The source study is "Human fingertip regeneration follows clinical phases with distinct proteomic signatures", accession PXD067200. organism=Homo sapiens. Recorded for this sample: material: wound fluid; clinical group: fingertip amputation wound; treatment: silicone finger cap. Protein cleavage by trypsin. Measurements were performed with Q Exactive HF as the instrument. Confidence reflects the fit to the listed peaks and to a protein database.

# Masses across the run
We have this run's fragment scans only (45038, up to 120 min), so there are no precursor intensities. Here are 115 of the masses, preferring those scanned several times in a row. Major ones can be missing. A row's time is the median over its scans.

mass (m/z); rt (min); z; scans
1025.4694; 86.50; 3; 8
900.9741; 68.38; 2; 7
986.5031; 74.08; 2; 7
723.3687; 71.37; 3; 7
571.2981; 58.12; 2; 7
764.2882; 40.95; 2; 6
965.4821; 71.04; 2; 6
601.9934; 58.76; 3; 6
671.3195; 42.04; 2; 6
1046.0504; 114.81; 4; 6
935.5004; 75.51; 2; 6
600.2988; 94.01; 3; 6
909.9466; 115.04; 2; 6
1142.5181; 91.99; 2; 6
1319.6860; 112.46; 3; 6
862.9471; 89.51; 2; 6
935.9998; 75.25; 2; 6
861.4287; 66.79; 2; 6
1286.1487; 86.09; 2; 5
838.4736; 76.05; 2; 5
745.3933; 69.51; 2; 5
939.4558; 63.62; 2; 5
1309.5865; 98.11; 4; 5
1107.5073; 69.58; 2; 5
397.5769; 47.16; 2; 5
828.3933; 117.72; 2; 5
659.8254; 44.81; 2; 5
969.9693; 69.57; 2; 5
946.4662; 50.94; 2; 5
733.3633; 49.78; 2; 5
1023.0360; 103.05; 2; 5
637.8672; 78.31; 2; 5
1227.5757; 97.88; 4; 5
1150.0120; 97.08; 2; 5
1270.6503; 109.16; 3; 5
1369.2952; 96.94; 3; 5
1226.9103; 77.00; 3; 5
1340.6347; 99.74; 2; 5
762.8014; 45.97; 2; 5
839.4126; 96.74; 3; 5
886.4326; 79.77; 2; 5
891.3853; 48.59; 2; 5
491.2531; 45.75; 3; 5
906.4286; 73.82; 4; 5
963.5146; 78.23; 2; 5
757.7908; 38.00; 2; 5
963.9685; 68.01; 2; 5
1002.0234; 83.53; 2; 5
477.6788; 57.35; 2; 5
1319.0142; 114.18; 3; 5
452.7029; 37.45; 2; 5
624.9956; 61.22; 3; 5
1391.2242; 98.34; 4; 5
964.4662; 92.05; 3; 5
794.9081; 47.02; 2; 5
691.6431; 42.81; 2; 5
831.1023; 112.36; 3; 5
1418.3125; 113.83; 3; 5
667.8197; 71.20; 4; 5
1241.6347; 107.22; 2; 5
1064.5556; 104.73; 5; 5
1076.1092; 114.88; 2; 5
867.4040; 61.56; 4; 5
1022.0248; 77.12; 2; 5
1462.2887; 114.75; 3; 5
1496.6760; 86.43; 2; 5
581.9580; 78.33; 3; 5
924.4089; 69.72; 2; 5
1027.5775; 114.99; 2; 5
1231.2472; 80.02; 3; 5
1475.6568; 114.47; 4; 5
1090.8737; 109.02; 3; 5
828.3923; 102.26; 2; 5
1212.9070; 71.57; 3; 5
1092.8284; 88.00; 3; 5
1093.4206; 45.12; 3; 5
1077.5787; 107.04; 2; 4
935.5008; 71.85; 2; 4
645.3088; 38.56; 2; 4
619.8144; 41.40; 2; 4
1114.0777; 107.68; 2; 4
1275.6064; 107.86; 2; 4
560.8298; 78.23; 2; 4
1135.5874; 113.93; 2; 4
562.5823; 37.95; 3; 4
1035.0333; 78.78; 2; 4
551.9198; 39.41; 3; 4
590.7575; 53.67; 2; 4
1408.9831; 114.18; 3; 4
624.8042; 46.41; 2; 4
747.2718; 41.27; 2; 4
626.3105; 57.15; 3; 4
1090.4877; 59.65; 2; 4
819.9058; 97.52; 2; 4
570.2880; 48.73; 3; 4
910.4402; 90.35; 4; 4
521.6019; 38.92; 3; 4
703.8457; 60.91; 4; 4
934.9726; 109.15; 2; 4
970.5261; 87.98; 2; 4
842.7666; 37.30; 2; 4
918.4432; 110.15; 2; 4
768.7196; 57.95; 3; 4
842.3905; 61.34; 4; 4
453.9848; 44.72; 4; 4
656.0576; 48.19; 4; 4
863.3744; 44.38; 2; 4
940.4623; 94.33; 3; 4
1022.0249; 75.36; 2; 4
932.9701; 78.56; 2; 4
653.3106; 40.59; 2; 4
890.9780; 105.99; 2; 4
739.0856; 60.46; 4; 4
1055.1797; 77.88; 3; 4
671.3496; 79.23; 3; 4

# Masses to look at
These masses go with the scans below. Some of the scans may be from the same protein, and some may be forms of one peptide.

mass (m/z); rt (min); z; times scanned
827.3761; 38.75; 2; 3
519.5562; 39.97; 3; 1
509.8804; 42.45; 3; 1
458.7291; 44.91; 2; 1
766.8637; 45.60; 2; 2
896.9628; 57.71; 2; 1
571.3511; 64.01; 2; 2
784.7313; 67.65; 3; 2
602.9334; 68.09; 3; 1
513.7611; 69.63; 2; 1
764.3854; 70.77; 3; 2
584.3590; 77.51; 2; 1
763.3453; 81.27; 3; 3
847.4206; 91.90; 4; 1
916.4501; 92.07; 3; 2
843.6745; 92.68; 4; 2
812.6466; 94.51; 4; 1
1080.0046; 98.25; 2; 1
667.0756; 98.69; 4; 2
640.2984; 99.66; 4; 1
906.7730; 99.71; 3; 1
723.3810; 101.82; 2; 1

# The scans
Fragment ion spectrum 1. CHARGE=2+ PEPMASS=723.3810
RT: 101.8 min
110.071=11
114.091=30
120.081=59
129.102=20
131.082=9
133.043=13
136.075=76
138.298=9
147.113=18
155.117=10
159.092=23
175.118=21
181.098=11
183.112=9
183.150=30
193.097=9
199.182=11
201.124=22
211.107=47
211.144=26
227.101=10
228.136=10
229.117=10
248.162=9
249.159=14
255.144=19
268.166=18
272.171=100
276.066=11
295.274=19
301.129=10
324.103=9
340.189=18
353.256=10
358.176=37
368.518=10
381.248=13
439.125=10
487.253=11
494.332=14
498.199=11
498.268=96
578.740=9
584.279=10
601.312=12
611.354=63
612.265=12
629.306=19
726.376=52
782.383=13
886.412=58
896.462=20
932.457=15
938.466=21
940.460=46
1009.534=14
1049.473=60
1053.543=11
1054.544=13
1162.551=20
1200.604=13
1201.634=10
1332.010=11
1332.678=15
Peptide: IGLLYC(+57.02)DLPEPR (90%)
Source protein: Serotransferrin (TF, P02787)
Annotation:
- 133.043: imm(C(cam))
- 136.075: imm(Y)
- 175.118: y1
- 255.144: y2-NH3
- 272.171: y2
- 340.189: internal LPE
- 439.125: internal YC(+57.02)D
- 498.268: y4
- 611.354: y5
- 726.376: y6
- 886.412: y7
- 1049.473: y8
- 1162.551: y9
- 1332.678: y11

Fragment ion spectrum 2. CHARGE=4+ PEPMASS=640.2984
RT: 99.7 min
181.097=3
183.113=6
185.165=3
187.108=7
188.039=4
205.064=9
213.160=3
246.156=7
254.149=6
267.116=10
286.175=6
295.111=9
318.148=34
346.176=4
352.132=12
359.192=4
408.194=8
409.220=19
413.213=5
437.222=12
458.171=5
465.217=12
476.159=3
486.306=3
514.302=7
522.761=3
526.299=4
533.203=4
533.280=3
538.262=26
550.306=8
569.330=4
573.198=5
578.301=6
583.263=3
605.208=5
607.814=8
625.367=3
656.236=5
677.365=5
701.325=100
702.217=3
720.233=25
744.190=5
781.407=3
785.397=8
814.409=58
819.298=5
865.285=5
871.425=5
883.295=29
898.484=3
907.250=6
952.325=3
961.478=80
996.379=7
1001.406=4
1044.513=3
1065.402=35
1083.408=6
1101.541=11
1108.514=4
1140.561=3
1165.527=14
Peptide: no peptide assigned

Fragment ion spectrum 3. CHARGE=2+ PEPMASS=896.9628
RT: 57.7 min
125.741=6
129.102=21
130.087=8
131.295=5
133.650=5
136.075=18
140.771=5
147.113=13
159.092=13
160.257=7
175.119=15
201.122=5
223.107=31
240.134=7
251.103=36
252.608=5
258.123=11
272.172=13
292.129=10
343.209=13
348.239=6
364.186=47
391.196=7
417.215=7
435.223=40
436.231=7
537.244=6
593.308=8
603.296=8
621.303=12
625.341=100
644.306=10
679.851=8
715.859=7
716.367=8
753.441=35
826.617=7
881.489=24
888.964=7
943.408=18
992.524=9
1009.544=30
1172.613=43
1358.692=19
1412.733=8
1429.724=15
Peptide: SYLAWYQQKPGQAPR (99%)
Source protein: Immunoglobulin kappa variable 3-11 (IGKV3-11, P04433) (or a close relative)
Annotation:
- 136.075: imm(Y)
- 159.092: imm(W)
- 175.119: y1
- 223.107: a2
- 251.103: b2
- 258.123: internal AW
- 272.172: y2
- 292.129: internal YQ
- 343.209: y3
- 364.186: b3
- 417.215: b4-H2O
- 435.223: b4
- 593.308: a5
- 603.296: b5-H2O
- 621.303: b5
- 625.341: y6
- 679.851: y11^2
- 753.441: y7
- 881.489: y8
- 992.524: y9-NH3
- 1009.544: y9
- 1172.613: y10
- 1358.692: y11
- 1429.724: y12

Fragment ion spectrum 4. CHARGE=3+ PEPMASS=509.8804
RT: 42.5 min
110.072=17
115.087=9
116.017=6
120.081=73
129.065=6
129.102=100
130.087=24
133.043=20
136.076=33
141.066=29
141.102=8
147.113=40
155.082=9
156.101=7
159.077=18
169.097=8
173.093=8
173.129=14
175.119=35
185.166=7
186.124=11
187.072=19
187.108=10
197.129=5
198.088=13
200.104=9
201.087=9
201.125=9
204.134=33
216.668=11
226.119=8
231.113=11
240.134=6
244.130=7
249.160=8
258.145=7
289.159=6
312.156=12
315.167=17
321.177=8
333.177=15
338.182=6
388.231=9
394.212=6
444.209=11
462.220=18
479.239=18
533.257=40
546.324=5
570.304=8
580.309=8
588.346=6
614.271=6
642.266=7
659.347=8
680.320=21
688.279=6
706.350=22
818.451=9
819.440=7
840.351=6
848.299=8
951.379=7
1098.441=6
Peptide: ADDKET(+27.99)C(+57.02)FAEEGK (85%)
Source protein: Albumin (ALB, P02768)
Annotation:
- 120.081: imm(F)
- 129.102: y1-H2O
- 130.087: y1-NH3
- 133.043: imm(C(cam))
- 147.113: y1
- 159.077: a2
- 186.124: y2-H2O
- 187.072: b2
- 187.108: y2-NH3
- 204.134: y2
- 315.167: y3-H2O
- 333.177: y3
- 444.209: y4-H2O
- 462.220: y4
- 533.257: y5
- 680.320: y6
- 688.279: b6
- 840.351: y7
- 951.379: y8-H2O
- 1098.441: y9

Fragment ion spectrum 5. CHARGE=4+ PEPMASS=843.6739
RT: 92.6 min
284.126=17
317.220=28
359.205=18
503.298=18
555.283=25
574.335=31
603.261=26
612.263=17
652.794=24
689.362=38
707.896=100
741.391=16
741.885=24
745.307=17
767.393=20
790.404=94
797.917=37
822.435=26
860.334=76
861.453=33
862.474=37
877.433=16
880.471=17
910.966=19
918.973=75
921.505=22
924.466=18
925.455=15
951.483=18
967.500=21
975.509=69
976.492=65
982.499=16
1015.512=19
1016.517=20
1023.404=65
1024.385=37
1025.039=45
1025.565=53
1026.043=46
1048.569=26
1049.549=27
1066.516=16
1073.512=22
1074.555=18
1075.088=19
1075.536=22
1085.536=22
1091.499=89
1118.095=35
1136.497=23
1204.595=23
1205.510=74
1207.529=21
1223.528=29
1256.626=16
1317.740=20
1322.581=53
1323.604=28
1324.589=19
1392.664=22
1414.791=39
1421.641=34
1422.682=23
Peptide: RMPC(+57.02)AEDYLSVVLNQLC(+57.02)VLHEK(+42.05)TPVSDR (35%)
Source protein: Albumin (ALB, P02768), if the peptide is right
Annotation:
- 555.283: y5-H2O
- 603.261: b10-H2O^2
- 612.263: b10^2
- 652.794: b11-H2O^2
- 741.885: y12^2
- 745.307: b6
- 860.334: b7
- 862.474: y14^2
- 910.966: y15-NH3^2
- 967.500: y16-NH3^2
- 1023.404: b8
- 1025.565: y17^2
- 1066.516: b27^3
- 1075.088: y18^2
- 1136.497: b9
- 1205.510: b10-H2O
- 1223.528: b10
- 1322.581: b11
- 1421.641: b12

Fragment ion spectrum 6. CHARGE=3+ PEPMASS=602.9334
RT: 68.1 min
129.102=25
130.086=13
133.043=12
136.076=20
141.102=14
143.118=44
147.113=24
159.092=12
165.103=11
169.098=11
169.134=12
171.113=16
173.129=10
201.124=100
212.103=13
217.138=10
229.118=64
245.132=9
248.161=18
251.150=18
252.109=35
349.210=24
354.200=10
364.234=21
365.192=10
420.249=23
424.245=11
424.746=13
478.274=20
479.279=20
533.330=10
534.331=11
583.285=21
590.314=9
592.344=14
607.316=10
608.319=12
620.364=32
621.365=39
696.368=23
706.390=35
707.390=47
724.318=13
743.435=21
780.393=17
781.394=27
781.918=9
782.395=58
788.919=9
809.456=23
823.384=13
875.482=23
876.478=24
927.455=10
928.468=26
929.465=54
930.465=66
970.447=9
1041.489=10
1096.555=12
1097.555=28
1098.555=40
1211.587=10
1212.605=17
Peptide: AVM(+15.99)DDFAAFVEKC(+57.02)C(+57.02)K (90%)
Source protein: Albumin (ALB, P02768)
Annotation:
- 129.102: y1-H2O
- 130.086: y1-NH3
- 133.043: imm(C(cam))
- 143.118: a2
- 147.113: y1
- 171.113: b2
- 724.318: y5
- 823.384: y6
- 970.447: y7
- 1041.489: y8

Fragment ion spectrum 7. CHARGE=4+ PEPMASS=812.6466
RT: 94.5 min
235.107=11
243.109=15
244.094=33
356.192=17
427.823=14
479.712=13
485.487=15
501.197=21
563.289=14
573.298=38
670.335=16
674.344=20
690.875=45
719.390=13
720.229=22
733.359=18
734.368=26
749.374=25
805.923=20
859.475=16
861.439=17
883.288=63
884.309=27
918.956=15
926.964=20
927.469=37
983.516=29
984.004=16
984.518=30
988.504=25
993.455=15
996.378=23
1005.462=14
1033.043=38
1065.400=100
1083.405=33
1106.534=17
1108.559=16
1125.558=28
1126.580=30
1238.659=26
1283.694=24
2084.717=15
Peptide: M(+15.99)PC(+57.02)AEDYLSVVLNQLC(+57.02)VLHEK(+58.01)TPVSDR (35%)
Source protein: Albumin (ALB, P02768), if the peptide is right
Annotation:
- 243.109: internal NQ
- 356.192: internal LNQ
- 573.298: y5
- 674.344: y6
- 720.229: b6
- 861.439: y14-H2O^2
- 883.288: b7
- 918.956: y15-NH3^2
- 927.469: y15^2
- 984.004: y16^2
- 996.378: b8
- 1065.400: b9-H2O
- 1083.405: b9
- 1126.580: y19^2

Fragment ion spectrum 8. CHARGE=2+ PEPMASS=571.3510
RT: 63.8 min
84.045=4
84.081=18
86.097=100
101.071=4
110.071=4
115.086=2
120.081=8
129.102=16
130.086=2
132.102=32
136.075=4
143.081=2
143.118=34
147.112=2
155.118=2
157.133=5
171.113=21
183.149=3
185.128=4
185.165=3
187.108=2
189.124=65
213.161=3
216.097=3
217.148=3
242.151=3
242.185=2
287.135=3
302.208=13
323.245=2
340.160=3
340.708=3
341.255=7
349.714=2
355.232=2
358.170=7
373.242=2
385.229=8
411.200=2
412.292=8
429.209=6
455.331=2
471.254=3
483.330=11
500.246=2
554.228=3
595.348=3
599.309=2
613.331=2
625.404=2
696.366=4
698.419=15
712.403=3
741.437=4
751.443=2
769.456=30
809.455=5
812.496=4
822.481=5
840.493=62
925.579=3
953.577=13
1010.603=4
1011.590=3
Peptide: KLVAASQAALGL (99%)
Source protein: Albumin (ALB, P02768)
Annotation:
- 84.045: imm(Q-NH3)
- 84.081: imm(K-NH3)
- 86.097: imm(L/I)
- 101.071: imm(Q)
- 115.086: internal AA-CO
- 132.102: y1
- 143.081: internal AA
- 157.133: internal AL-CO
- 171.113: y2-H2O
- 185.128: internal AL
- 185.165: internal LV-CO
- 189.124: y2
- 213.161: internal LV
- 216.097: internal SQ
- 242.151: internal VAA
- 242.185: b2
- 287.135: internal ASQ
- 302.208: y3
- 323.245: b3-H2O
- 340.708: b7-H2O^2
- 341.255: b3
- 349.714: b7^2
- 355.232: y4-H2O
- 358.170: internal AASQ
- 373.242: y4
- 385.229: b8^2
- 412.292: b4
- 455.331: a5
- 483.330: b5
- 698.419: b7
- 712.403: y8-H2O
- 751.443: b8-H2O
- 769.456: b8
- 812.496: a9
- 822.481: b9-H2O
- 840.493: b9
- 925.579: a10
- 953.577: b10
- 1010.603: b11

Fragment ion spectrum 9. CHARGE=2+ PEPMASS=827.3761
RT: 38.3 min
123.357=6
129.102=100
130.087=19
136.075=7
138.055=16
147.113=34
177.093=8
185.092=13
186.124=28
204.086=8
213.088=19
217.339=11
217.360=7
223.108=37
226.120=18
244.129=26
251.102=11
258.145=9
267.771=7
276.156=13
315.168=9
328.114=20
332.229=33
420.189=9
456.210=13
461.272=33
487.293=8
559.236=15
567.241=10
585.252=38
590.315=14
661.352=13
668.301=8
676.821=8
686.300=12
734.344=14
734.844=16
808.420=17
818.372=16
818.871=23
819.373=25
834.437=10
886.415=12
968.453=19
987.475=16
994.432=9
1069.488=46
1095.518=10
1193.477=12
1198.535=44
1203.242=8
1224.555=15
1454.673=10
Peptide: (+26.02)-ADDKETC(+57.02)FAEEGKK (90%)
Source protein: Albumin (ALB, P02768)
Annotation:
- 129.102: y1-H2O
- 130.087: y1-NH3
- 147.113: y1
- 185.092: a2
- 186.124: internal GK
- 213.088: b2
- 244.129: internal DK
- 258.145: internal KE
- 315.168: internal EGK
- 328.114: b3
- 332.229: y3
- 456.210: b4
- 461.272: y4
- 567.241: b5-H2O
- 585.252: b5
- 590.315: y5
- 661.352: y6
- 686.300: b6
- 808.420: y7
- 818.372: p-H2O^2
- 818.871: p-H2O^2+i
- 819.373: p-H2O^2+2i
- 968.453: y8
- 1193.477: b10
- 1198.535: y10

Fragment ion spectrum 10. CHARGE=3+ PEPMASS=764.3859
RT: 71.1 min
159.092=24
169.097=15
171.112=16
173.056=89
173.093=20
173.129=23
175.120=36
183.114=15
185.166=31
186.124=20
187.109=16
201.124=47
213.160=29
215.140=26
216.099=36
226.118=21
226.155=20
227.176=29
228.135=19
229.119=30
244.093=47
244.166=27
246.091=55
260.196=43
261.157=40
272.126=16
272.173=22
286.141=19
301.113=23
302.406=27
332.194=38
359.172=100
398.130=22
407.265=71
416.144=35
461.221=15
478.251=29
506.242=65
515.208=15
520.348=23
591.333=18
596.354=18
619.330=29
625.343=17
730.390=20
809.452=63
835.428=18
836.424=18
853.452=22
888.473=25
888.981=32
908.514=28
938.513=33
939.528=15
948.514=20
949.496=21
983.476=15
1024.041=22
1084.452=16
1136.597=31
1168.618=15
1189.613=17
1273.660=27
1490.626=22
Peptide: DGAGDVAFVK(+58.01)HSTIFENLANK (75%)
Source protein: Serotransferrin (TF, P02787), if the peptide is right
Annotation:
- 173.056: b2
- 216.099: a3
- 244.093: b3
- 261.157: y2
- 272.126: internal GDV
- 286.141: internal DVA
- 301.113: b4
- 332.194: y3
- 398.130: b5-H2O
- 416.144: b5
- 515.208: b6
- 730.390: y12^2
- 835.428: y7
- 836.424: y7+i
- 853.452: y14^2
- 888.981: y15^2
- 938.513: y16^2
- 948.514: y8
- 1136.597: y10
- 1273.660: y11

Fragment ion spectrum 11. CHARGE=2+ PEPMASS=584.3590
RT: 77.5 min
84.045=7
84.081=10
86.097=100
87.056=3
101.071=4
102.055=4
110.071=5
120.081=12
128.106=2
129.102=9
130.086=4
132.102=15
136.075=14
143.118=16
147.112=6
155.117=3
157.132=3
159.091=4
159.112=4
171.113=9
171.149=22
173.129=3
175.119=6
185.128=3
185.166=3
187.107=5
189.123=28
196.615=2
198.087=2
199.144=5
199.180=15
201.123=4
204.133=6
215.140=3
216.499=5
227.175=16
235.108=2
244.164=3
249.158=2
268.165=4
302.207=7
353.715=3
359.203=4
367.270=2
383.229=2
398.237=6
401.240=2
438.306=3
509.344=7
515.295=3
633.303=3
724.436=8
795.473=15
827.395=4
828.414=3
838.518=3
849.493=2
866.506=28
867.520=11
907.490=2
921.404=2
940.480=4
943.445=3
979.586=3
Against scan 8, this peptide measures about 26.02 Da heavier. The peaks in common include scan 8's y1, y2 and y3. Shifted by that mass: that scan's b3 to 367.270, b4 to 438.306, b5 to 509.344, b7 to 724.436, b8 to 795.473.
Peptide: (+26.02)-KLVAASQAALGL (75%)
Source protein: Albumin (ALB, P02768), if the peptide is right
Annotation:
- 84.045: imm(Q-NH3)
- 84.081: imm(K-NH3)
- 86.097: imm(L/I)
- 101.071: imm(Q)
- 132.102: y1
- 155.117: b1
- 157.132: internal AL-CO
- 171.113: y2-H2O
- 185.128: internal AL
- 189.123: y2
- 302.207: y3
- 353.715: b7-H2O^2
- 367.270: b3
- 398.237: b8^2
- 438.306: b4
- 509.344: b5
- 724.436: b7
- 795.473: b8
- 838.518: a9
- 866.506: b9
- 979.586: b10

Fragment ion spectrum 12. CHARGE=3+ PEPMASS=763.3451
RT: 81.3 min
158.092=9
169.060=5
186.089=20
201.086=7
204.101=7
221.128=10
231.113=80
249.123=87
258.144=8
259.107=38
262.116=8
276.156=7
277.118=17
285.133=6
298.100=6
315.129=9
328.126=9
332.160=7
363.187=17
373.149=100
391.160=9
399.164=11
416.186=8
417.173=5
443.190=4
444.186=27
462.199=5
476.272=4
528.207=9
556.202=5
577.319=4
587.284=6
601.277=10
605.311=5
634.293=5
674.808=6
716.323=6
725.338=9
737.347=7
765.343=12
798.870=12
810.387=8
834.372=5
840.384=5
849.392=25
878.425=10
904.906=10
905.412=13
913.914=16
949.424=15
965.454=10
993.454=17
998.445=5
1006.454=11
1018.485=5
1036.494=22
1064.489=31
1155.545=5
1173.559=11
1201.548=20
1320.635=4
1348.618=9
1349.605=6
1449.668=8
Peptide: EFNAETFTFHADIC(+57.02)T(+27.99)LSEK (90%)
Source protein: Albumin (ALB, P02768)
Annotation:
- 158.092: internal NA-CO
- 186.089: internal NA
- 201.086: internal AE
- 249.123: a2
- 258.144: y2-H2O
- 259.107: b2-H2O
- 262.116: internal FN
- 276.156: y2
- 277.118: b2
- 285.133: internal FH
- 315.129: internal NAE
- 363.187: y3
- 373.149: b3-H2O
- 391.160: b3
- 444.186: b4-H2O
- 462.199: b4
- 476.272: y4
- 601.277: y10^2
- 605.311: y5
- 674.808: y11^2
- 716.323: y12-H2O^2
- 725.338: y12^2
- 765.343: y6
- 798.870: y13^2
- 840.384: y14-H2O^2
- 849.392: y14^2
- 878.425: y7
- 904.906: y15-H2O^2
- 905.412: y15-H2O^2+i
- 913.914: y15^2
- 949.424: y16^2
- 993.454: y8
- 1006.454: y17^2
- 1064.489: y9
- 1201.548: y10
- 1348.618: y11
- 1449.668: y12

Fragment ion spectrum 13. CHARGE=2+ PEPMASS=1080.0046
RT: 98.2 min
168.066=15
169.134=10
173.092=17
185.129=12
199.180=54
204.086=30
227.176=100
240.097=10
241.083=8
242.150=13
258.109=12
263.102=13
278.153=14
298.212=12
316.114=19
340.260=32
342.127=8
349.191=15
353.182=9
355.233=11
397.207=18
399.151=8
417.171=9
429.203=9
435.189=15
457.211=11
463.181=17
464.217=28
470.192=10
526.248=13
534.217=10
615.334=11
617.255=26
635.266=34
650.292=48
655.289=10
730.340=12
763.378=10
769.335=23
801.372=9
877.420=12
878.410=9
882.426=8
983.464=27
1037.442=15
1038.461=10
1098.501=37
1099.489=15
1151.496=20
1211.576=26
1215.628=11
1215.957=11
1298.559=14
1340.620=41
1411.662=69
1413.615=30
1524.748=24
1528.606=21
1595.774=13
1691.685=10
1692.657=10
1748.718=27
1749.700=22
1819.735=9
Peptide: none found

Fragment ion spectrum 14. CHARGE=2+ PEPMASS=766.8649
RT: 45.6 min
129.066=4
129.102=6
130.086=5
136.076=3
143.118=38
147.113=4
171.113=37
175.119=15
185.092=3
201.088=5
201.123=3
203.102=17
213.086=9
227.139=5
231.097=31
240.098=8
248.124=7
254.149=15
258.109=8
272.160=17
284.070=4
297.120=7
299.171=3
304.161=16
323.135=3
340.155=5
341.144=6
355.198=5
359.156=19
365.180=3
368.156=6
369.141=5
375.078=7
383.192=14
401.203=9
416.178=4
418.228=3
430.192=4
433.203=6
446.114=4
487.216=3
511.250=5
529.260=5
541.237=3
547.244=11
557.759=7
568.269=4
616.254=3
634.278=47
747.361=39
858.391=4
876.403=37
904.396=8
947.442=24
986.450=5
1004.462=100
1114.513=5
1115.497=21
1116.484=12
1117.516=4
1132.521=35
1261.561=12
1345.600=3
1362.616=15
Peptide: AVTEQGAELSNEER (99%)
Source protein: 14-3-3 protein theta (YWHAQ, P27348)
Annotation:
- 129.066: internal GA
- 143.118: a2
- 171.113: b2
- 175.119: y1
- 201.088: internal AE
- 201.123: internal VT
- 203.102: internal TE-CO
- 213.086: internal TE-H2O
- 231.097: internal TE
- 240.098: internal EQ-H2O
- 254.149: b3-H2O
- 258.109: internal EQ
- 272.160: b3
- 304.161: y2
- 341.144: internal TEQ-H2O
- 359.156: internal TEQ
- 383.192: b4-H2O
- 401.203: b4
- 416.178: y3-NH3
- 430.192: y7-NH3^2
- 433.203: y3
- 511.250: b5-H2O
- 529.260: b5
- 547.244: y4
- 557.759: y10-H2O^2
- 568.269: b6-H2O
- 634.278: y5
- 747.361: y6
- 858.391: y7-H2O
- 876.403: y7
- 947.442: y8
- 986.450: y9-H2O
- 1004.462: y9
- 1114.513: y10-H2O
- 1115.497: y10-NH3
- 1132.521: y10
- 1261.561: y11
- 1362.616: y12

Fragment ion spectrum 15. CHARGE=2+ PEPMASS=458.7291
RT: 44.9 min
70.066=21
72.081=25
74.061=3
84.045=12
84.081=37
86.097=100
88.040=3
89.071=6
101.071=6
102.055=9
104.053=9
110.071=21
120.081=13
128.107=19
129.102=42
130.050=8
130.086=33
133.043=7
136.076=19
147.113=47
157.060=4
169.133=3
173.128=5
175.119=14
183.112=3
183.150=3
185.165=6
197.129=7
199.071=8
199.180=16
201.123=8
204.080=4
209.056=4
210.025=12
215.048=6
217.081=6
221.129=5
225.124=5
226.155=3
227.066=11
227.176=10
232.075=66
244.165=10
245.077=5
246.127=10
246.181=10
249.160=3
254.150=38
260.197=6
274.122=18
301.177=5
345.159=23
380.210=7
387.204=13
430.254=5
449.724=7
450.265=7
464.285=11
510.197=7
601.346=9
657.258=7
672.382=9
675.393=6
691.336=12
Peptide: (+42.01)-DSAHGFLK (75%)
Source protein: Serotransferrin (TF, P02787), if the peptide is right
Annotation:
- 84.081: imm(K-NH3)
- 86.097: imm(L/I)
- 88.040: imm(D)
- 110.071: imm(H)
- 120.081: imm(F)
- 129.102: y1-H2O
- 130.050: a1
- 130.086: y1-NH3
- 147.113: y1
- 217.081: a2
- 227.066: b2-H2O
- 245.077: b2
- 260.197: y2
- 301.177: y5^2
- 380.210: y7^2
- 449.724: p-H2O^2
- 464.285: y4
- 510.197: b5
- 601.346: y5
- 657.258: b6
- 672.382: y6

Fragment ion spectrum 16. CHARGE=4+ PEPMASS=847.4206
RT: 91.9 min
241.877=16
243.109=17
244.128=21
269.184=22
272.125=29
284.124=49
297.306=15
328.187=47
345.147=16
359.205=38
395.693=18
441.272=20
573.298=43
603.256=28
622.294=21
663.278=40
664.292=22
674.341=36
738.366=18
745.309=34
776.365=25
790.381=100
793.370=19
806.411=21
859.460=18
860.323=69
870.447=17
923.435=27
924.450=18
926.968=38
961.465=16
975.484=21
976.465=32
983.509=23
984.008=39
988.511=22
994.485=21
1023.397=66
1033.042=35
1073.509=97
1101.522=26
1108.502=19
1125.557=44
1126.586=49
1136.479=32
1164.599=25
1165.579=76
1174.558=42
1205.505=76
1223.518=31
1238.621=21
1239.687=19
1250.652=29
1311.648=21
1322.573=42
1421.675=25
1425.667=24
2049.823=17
Peptide: RMPC(+57.02)AEDYLSVVLNQLC(+57.02)VLHEK(+57.02)TPVSDR (40%)
Source protein: Albumin (ALB, P02768), if the peptide is right
Annotation:
- 573.298: y5
- 603.256: b10-H2O^2
- 674.341: y6
- 745.309: b6
- 859.460: y7
- 860.323: b7
- 926.968: y15^2
- 983.509: y16^2
- 984.008: y16^2+i
- 988.511: y8
- 1023.397: b8
- 1033.042: y17^2
- 1125.557: y9
- 1136.479: b9
- 1205.505: b10-H2O
- 1223.518: b10
- 1322.573: b11

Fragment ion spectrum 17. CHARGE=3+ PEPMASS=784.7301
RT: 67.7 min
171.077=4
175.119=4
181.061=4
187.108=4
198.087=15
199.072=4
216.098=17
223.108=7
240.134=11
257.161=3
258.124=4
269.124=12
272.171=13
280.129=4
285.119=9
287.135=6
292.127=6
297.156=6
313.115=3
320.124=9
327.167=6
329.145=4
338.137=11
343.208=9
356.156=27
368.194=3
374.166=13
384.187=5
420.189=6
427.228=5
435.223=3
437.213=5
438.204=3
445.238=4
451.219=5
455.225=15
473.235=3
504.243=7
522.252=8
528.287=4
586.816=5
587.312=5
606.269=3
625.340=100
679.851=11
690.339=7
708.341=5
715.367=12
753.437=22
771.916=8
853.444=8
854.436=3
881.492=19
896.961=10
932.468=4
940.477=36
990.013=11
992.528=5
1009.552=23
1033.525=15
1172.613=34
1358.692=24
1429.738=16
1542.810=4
Relative to scan 3, the neutral mass is about 559.26 Da heavier. Shared peaks include that scan's y6, y7, y8, y9, y10, y11, y11^2 and y12.
Peptide: ASQSVSSYLAWYQQKPGQAPR (99%)
Source protein: Immunoglobulin kappa variable 3-11 (IGKV3-11, P04433) (or a close relative)
Annotation:
- 175.119: y1
- 187.108: internal SV
- 198.087: internal SQ-H2O
- 216.098: internal SQ
- 257.161: internal QK
- 258.124: internal AW
- 269.124: b3-H2O
- 272.171: y2
- 287.135: b3
- 292.127: internal YQ
- 297.156: internal QAP
- 320.124: internal SSY-H2O
- 338.137: internal SSY
- 343.208: y3
- 356.156: b4-H2O
- 374.166: b4
- 420.189: internal YQQ
- 435.223: internal SYLA
- 445.238: a5
- 451.219: internal SSYL
- 455.225: b5-H2O
- 473.235: b5
- 528.287: y5
- 586.816: y10^2
- 606.269: internal WYQQ
- 625.340: y6
- 679.851: y11^2
- 715.367: y12^2
- 753.437: y7
- 771.916: y13^2
- 853.444: y14^2
- 881.492: y8
- 896.961: y15^2
- 940.477: y16^2
- 990.013: y17^2
- 992.528: y9-NH3
- 1009.552: y9
- 1033.525: y18^2
- 1172.613: y10
- 1358.692: y11
- 1429.738: y12
- 1542.810: y13

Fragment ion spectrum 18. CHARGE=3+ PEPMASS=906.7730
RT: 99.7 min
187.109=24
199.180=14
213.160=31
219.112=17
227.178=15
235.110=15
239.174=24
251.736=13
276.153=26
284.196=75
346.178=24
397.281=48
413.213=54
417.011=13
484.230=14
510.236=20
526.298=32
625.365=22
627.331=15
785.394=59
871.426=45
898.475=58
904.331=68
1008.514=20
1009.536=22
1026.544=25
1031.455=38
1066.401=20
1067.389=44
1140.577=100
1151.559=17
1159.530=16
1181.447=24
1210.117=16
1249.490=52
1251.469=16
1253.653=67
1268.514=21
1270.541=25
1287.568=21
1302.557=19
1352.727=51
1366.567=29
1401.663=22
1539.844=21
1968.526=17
Peptide: (+27.99)-RM(+15.99)PC(+57.02)AEDYLSVVLNQLC(+57.02)VLHEK (70%)
Source protein: Albumin (ALB, P02768), if the peptide is right
Annotation:
- 187.109: internal SV
- 213.160: internal VL
- 276.153: y2
- 413.213: y3
- 526.298: y4
- 625.365: y5
- 627.331: y10^2
- 785.394: y6
- 898.475: y7
- 904.331: b7
- 1008.514: y8-H2O
- 1026.544: y8
- 1067.389: b8
- 1140.577: y9
- 1249.490: b10-H2O
- 1253.653: y10
- 1352.727: y11
- 1366.567: b11

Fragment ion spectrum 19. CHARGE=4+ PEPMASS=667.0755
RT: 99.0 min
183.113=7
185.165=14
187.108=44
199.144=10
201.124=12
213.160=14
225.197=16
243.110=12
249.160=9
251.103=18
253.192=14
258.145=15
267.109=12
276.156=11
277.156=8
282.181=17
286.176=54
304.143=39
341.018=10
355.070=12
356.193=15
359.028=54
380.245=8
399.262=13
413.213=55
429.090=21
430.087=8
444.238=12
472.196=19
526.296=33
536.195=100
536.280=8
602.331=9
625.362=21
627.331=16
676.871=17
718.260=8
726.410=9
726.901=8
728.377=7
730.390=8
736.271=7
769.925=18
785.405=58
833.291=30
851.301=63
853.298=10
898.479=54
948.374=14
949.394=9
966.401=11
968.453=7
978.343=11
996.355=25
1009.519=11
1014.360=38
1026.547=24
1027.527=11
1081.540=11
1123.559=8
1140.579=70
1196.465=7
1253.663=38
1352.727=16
Peptide: RMPC(+47.98)AEDYLSVVLNQLC(+57.02)VLHEK (85%)
Source protein: Albumin (ALB, P02768)
Annotation:
- 183.113: internal LS-H2O
- 185.165: internal VL-CO
- 187.108: internal SV
- 199.144: internal VV
- 201.124: internal LS
- 213.160: internal VL
- 243.110: internal NQ
- 249.160: internal YL-CO
- 258.145: y2-H2O
- 267.109: internal HE
- 276.156: y2
- 277.156: internal YL
- 286.176: internal SVV
- 356.193: internal LNQ
- 399.262: internal LSVV
- 413.213: y3
- 526.296: y4
- 536.195: b4
- 625.362: y5
- 627.331: y10^2
- 676.871: y11^2
- 718.260: b6-H2O
- 726.410: y12^2
- 736.271: b6
- 769.925: y13^2
- 785.405: y6
- 833.291: b7-H2O
- 851.301: b7
- 898.479: y7
- 996.355: b8-H2O
- 1009.519: y8-NH3
- 1014.360: b8
- 1026.547: y8
- 1123.559: y9-NH3
- 1140.579: y9
- 1196.465: b10-H2O
- 1253.663: y10
- 1352.727: y11

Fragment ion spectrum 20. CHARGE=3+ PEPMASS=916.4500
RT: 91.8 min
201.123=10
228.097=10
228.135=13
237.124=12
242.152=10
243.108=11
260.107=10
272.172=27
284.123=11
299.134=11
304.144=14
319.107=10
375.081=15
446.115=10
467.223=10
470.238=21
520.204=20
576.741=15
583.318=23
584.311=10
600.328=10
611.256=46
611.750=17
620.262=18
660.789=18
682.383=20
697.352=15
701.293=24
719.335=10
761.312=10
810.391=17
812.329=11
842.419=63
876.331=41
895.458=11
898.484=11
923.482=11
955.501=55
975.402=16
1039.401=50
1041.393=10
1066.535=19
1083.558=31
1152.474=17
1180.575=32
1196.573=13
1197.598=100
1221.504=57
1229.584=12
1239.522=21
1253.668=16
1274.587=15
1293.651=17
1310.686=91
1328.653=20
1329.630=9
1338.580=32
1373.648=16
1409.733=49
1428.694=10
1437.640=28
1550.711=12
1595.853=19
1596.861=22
Peptide: RM(+15.99)PC(+57.02)AEDYLSVVLNQLC(+57.02)VLH(+57.02)EK (50%); RM(+15.99)PC(+57.02)AEDYLSVVLNQLC(+57.02)VLHE(+57.02)K (25%)
Source protein: Albumin (ALB, P02768), if the peptide is right
Annotation (best match):
- 201.123: internal LS
- 228.135: internal LN
- 243.108: internal NQ
- 260.107: internal C(+57.02)V
- 304.144: b2
- 470.238: y3
- 520.204: b8^2
- 576.741: b9^2
- 583.318: y4
- 611.256: b10-H2O^2
- 611.750: b10-NH3^2
- 620.262: b10^2
- 660.789: b11-H2O^2
- 682.383: y5
- 719.335: b12^2
- 761.312: b6
- 812.329: b7-CH4SO
- 842.419: y6
- 876.331: b7
- 955.501: y7
- 975.402: b8-CH4SO
- 1039.401: b8
- 1066.535: y8-NH3
- 1083.558: y8
- 1152.474: b9
- 1180.575: y9-NH3
- 1197.598: y9
- 1221.504: b10-H2O
- 1239.522: b10
- 1274.587: b11-CH4SO
- 1293.651: y10-NH3
- 1310.686: y10
- 1338.580: b11
- 1373.648: b12-CH4SO
- 1409.733: y11
- 1437.640: b12
- 1550.711: b13
- 1595.853: y13
- 1596.861: y13+i

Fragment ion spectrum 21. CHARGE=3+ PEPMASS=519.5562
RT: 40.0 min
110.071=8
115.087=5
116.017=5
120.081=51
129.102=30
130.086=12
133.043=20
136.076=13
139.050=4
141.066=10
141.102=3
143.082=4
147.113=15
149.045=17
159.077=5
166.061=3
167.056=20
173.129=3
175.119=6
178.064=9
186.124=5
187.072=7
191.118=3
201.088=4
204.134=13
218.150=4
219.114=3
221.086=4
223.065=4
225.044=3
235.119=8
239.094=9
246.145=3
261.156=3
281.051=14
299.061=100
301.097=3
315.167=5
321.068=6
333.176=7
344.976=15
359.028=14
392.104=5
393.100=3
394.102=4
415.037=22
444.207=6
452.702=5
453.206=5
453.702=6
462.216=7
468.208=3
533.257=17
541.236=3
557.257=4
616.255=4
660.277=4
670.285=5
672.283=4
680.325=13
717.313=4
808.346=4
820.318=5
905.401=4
Peptide: ADDK(+57.02)ETC(+57.02)FAEEGK (30%); ADD(+57.02)KETC(+57.02)FAEEGK (20%); ADDKE(+57.02)TC(+57.02)FAEEGK (20%)
Source protein: Albumin (ALB, P02768), if the peptide is right
Annotation (best match):
- 120.081: imm(F)
- 129.102: y1-H2O
- 130.086: y1-NH3
- 133.043: imm(C(cam))
- 147.113: y1
- 159.077: a2
- 186.124: y2-H2O
- 187.072: b2
- 204.134: y2
- 315.167: y3-H2O
- 333.176: y3
- 444.207: y4-H2O
- 462.216: y4
- 533.257: y5
- 616.255: b5
- 680.325: y6

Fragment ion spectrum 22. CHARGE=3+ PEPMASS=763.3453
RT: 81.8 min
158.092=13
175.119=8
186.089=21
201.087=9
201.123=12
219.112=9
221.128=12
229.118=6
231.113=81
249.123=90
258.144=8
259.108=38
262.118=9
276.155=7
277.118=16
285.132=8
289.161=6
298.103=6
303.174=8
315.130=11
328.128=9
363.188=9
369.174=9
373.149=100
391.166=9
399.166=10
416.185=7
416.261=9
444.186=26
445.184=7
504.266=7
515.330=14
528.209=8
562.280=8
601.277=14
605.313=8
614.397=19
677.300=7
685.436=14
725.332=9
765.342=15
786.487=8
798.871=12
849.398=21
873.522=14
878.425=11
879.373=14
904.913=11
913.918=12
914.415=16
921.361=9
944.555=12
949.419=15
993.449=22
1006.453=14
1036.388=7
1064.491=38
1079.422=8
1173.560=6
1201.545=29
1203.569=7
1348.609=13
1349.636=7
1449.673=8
Peptide: EFNAETFTFHADIC(+57.02)TLS(+27.99)EK (45%); EFNAETFTFHADIC(+57.02)T(+27.99)LSEK (25%)
Source protein: Albumin (ALB, P02768), if the peptide is right
Annotation (best match):
- 201.087: internal AE
- 201.123: internal DI-CO
- 229.118: internal DI
- 249.123: a2
- 258.144: y2-H2O
- 259.108: b2-H2O
- 262.118: internal FN
- 276.155: y2
- 277.118: b2
- 285.132: internal FH
- 315.130: internal NAE
- 373.149: b3-H2O
- 391.166: b3
- 444.186: b4-H2O
- 504.266: y4
- 601.277: y10^2
- 605.313: y5
- 725.332: y12^2
- 765.342: y6
- 798.871: y13^2
- 849.398: y14^2
- 878.425: y7
- 904.913: y15-H2O^2
- 913.918: y15^2
- 914.415: y15^2+i
- 949.419: b16^2
- 993.449: y8
- 1006.453: y17^2
- 1064.491: y9
- 1201.545: y10
- 1348.609: y11
- 1449.673: y12

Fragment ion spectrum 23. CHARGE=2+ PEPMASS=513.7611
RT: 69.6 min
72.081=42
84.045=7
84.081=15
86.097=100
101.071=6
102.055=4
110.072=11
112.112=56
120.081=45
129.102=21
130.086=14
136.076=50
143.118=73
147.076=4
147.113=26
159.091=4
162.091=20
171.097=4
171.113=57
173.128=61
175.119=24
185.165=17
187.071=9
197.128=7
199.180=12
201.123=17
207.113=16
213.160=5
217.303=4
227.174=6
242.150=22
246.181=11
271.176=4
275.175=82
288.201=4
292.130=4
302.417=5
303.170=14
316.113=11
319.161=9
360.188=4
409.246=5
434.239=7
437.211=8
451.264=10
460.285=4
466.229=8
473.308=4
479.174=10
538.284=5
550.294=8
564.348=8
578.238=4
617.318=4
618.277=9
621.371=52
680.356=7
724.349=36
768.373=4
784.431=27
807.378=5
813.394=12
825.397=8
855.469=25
Peptide: (+26.02)-YLGEEYVK (70%)
Source protein: Serotransferrin (TF, P02787), if the peptide is right
Annotation:
- 72.081: imm(V)
- 84.045: imm(E-H2O)
- 84.081: imm(K-NH3)
- 86.097: imm(L/I)
- 102.055: imm(E)
- 129.102: y1-H2O
- 130.086: y1-NH3
- 136.076: imm(Y)
- 147.113: y1
- 162.091: a1
- 246.181: y2
- 275.175: a2
- 303.170: b2
- 316.113: internal GEE
- 360.188: b3
- 409.246: y3
- 479.174: internal GEEY
- 538.284: y4
- 618.277: b5
- 724.349: y6

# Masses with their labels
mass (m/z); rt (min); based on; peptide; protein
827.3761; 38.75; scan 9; (+26.02)-ADDKETC(+57.02)FAEEGKK; ALB
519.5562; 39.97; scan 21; ADDK(+57.02)ETC(+57.02)FAEEGK (only a guess); ALB, if the peptide is right
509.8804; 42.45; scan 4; ADDKET(+27.99)C(+57.02)FAEEGK; ALB
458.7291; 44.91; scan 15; (+42.01)-DSAHGFLK (uncertain); TF, if the peptide is right
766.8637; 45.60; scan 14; AVTEQGAELSNEER; YWHAQ
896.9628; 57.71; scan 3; SYLAWYQQKPGQAPR; IGKV3-11 (or a close relative)
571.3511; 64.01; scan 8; KLVAASQAALGL; ALB
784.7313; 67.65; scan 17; ASQSVSSYLAWYQQKPGQAPR; IGKV3-11 (or a close relative)
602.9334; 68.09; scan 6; AVM(+15.99)DDFAAFVEKC(+57.02)C(+57.02)K; ALB
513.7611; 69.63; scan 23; (+26.02)-YLGEEYVK (uncertain); TF, if the peptide is right
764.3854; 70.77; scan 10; DGAGDVAFVK(+58.01)HSTIFENLANK (uncertain); TF, if the peptide is right
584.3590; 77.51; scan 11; (+26.02)-KLVAASQAALGL (uncertain); ALB, if the peptide is right
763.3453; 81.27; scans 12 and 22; EFNAETFTFHADIC(+57.02)T(+27.99)LSEK; ALB
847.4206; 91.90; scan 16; RMPC(+57.02)AEDYLSVVLNQLC(+57.02)VLHEK(+57.02)TPVSDR (only a guess); ALB, if the peptide is right
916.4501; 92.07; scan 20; RM(+15.99)PC(+57.02)AEDYLSVVLNQLC(+57.02)VLH(+57.02)EK (only a guess); ALB, if the peptide is right
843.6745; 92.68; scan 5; RMPC(+57.02)AEDYLSVVLNQLC(+57.02)VLHEK(+42.05)TPVSDR (only a guess); ALB, if the peptide is right
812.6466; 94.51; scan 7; M(+15.99)PC(+57.02)AEDYLSVVLNQLC(+57.02)VLHEK(+58.01)TPVSDR (only a guess); ALB, if the peptide is right
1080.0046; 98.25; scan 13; unknown; -
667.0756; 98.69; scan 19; RMPC(+47.98)AEDYLSVVLNQLC(+57.02)VLHEK; ALB
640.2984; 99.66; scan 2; unknown; -
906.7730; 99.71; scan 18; (+27.99)-RM(+15.99)PC(+57.02)AEDYLSVVLNQLC(+57.02)VLHEK (uncertain); ALB, if the peptide is right
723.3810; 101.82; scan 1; IGLLYC(+57.02)DLPEPR; TF

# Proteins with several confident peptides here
- Scans 3 and 17: 2 peptides of Immunoglobulin kappa variable 3-11 (IGKV3-11, P04433). These scans cover residues 45-65 of its 115 residues. Each could also come from a close relative.
- Scans 4, 6, 8, 9, 12 and 19: 6 peptides of Albumin (ALB, P02768). These scans cover residues 469-490, 525-543 and 570-609 of its 609 residues. Scans 5, 7, 11, 16, 18, 20, 21 and 22 may belong here too.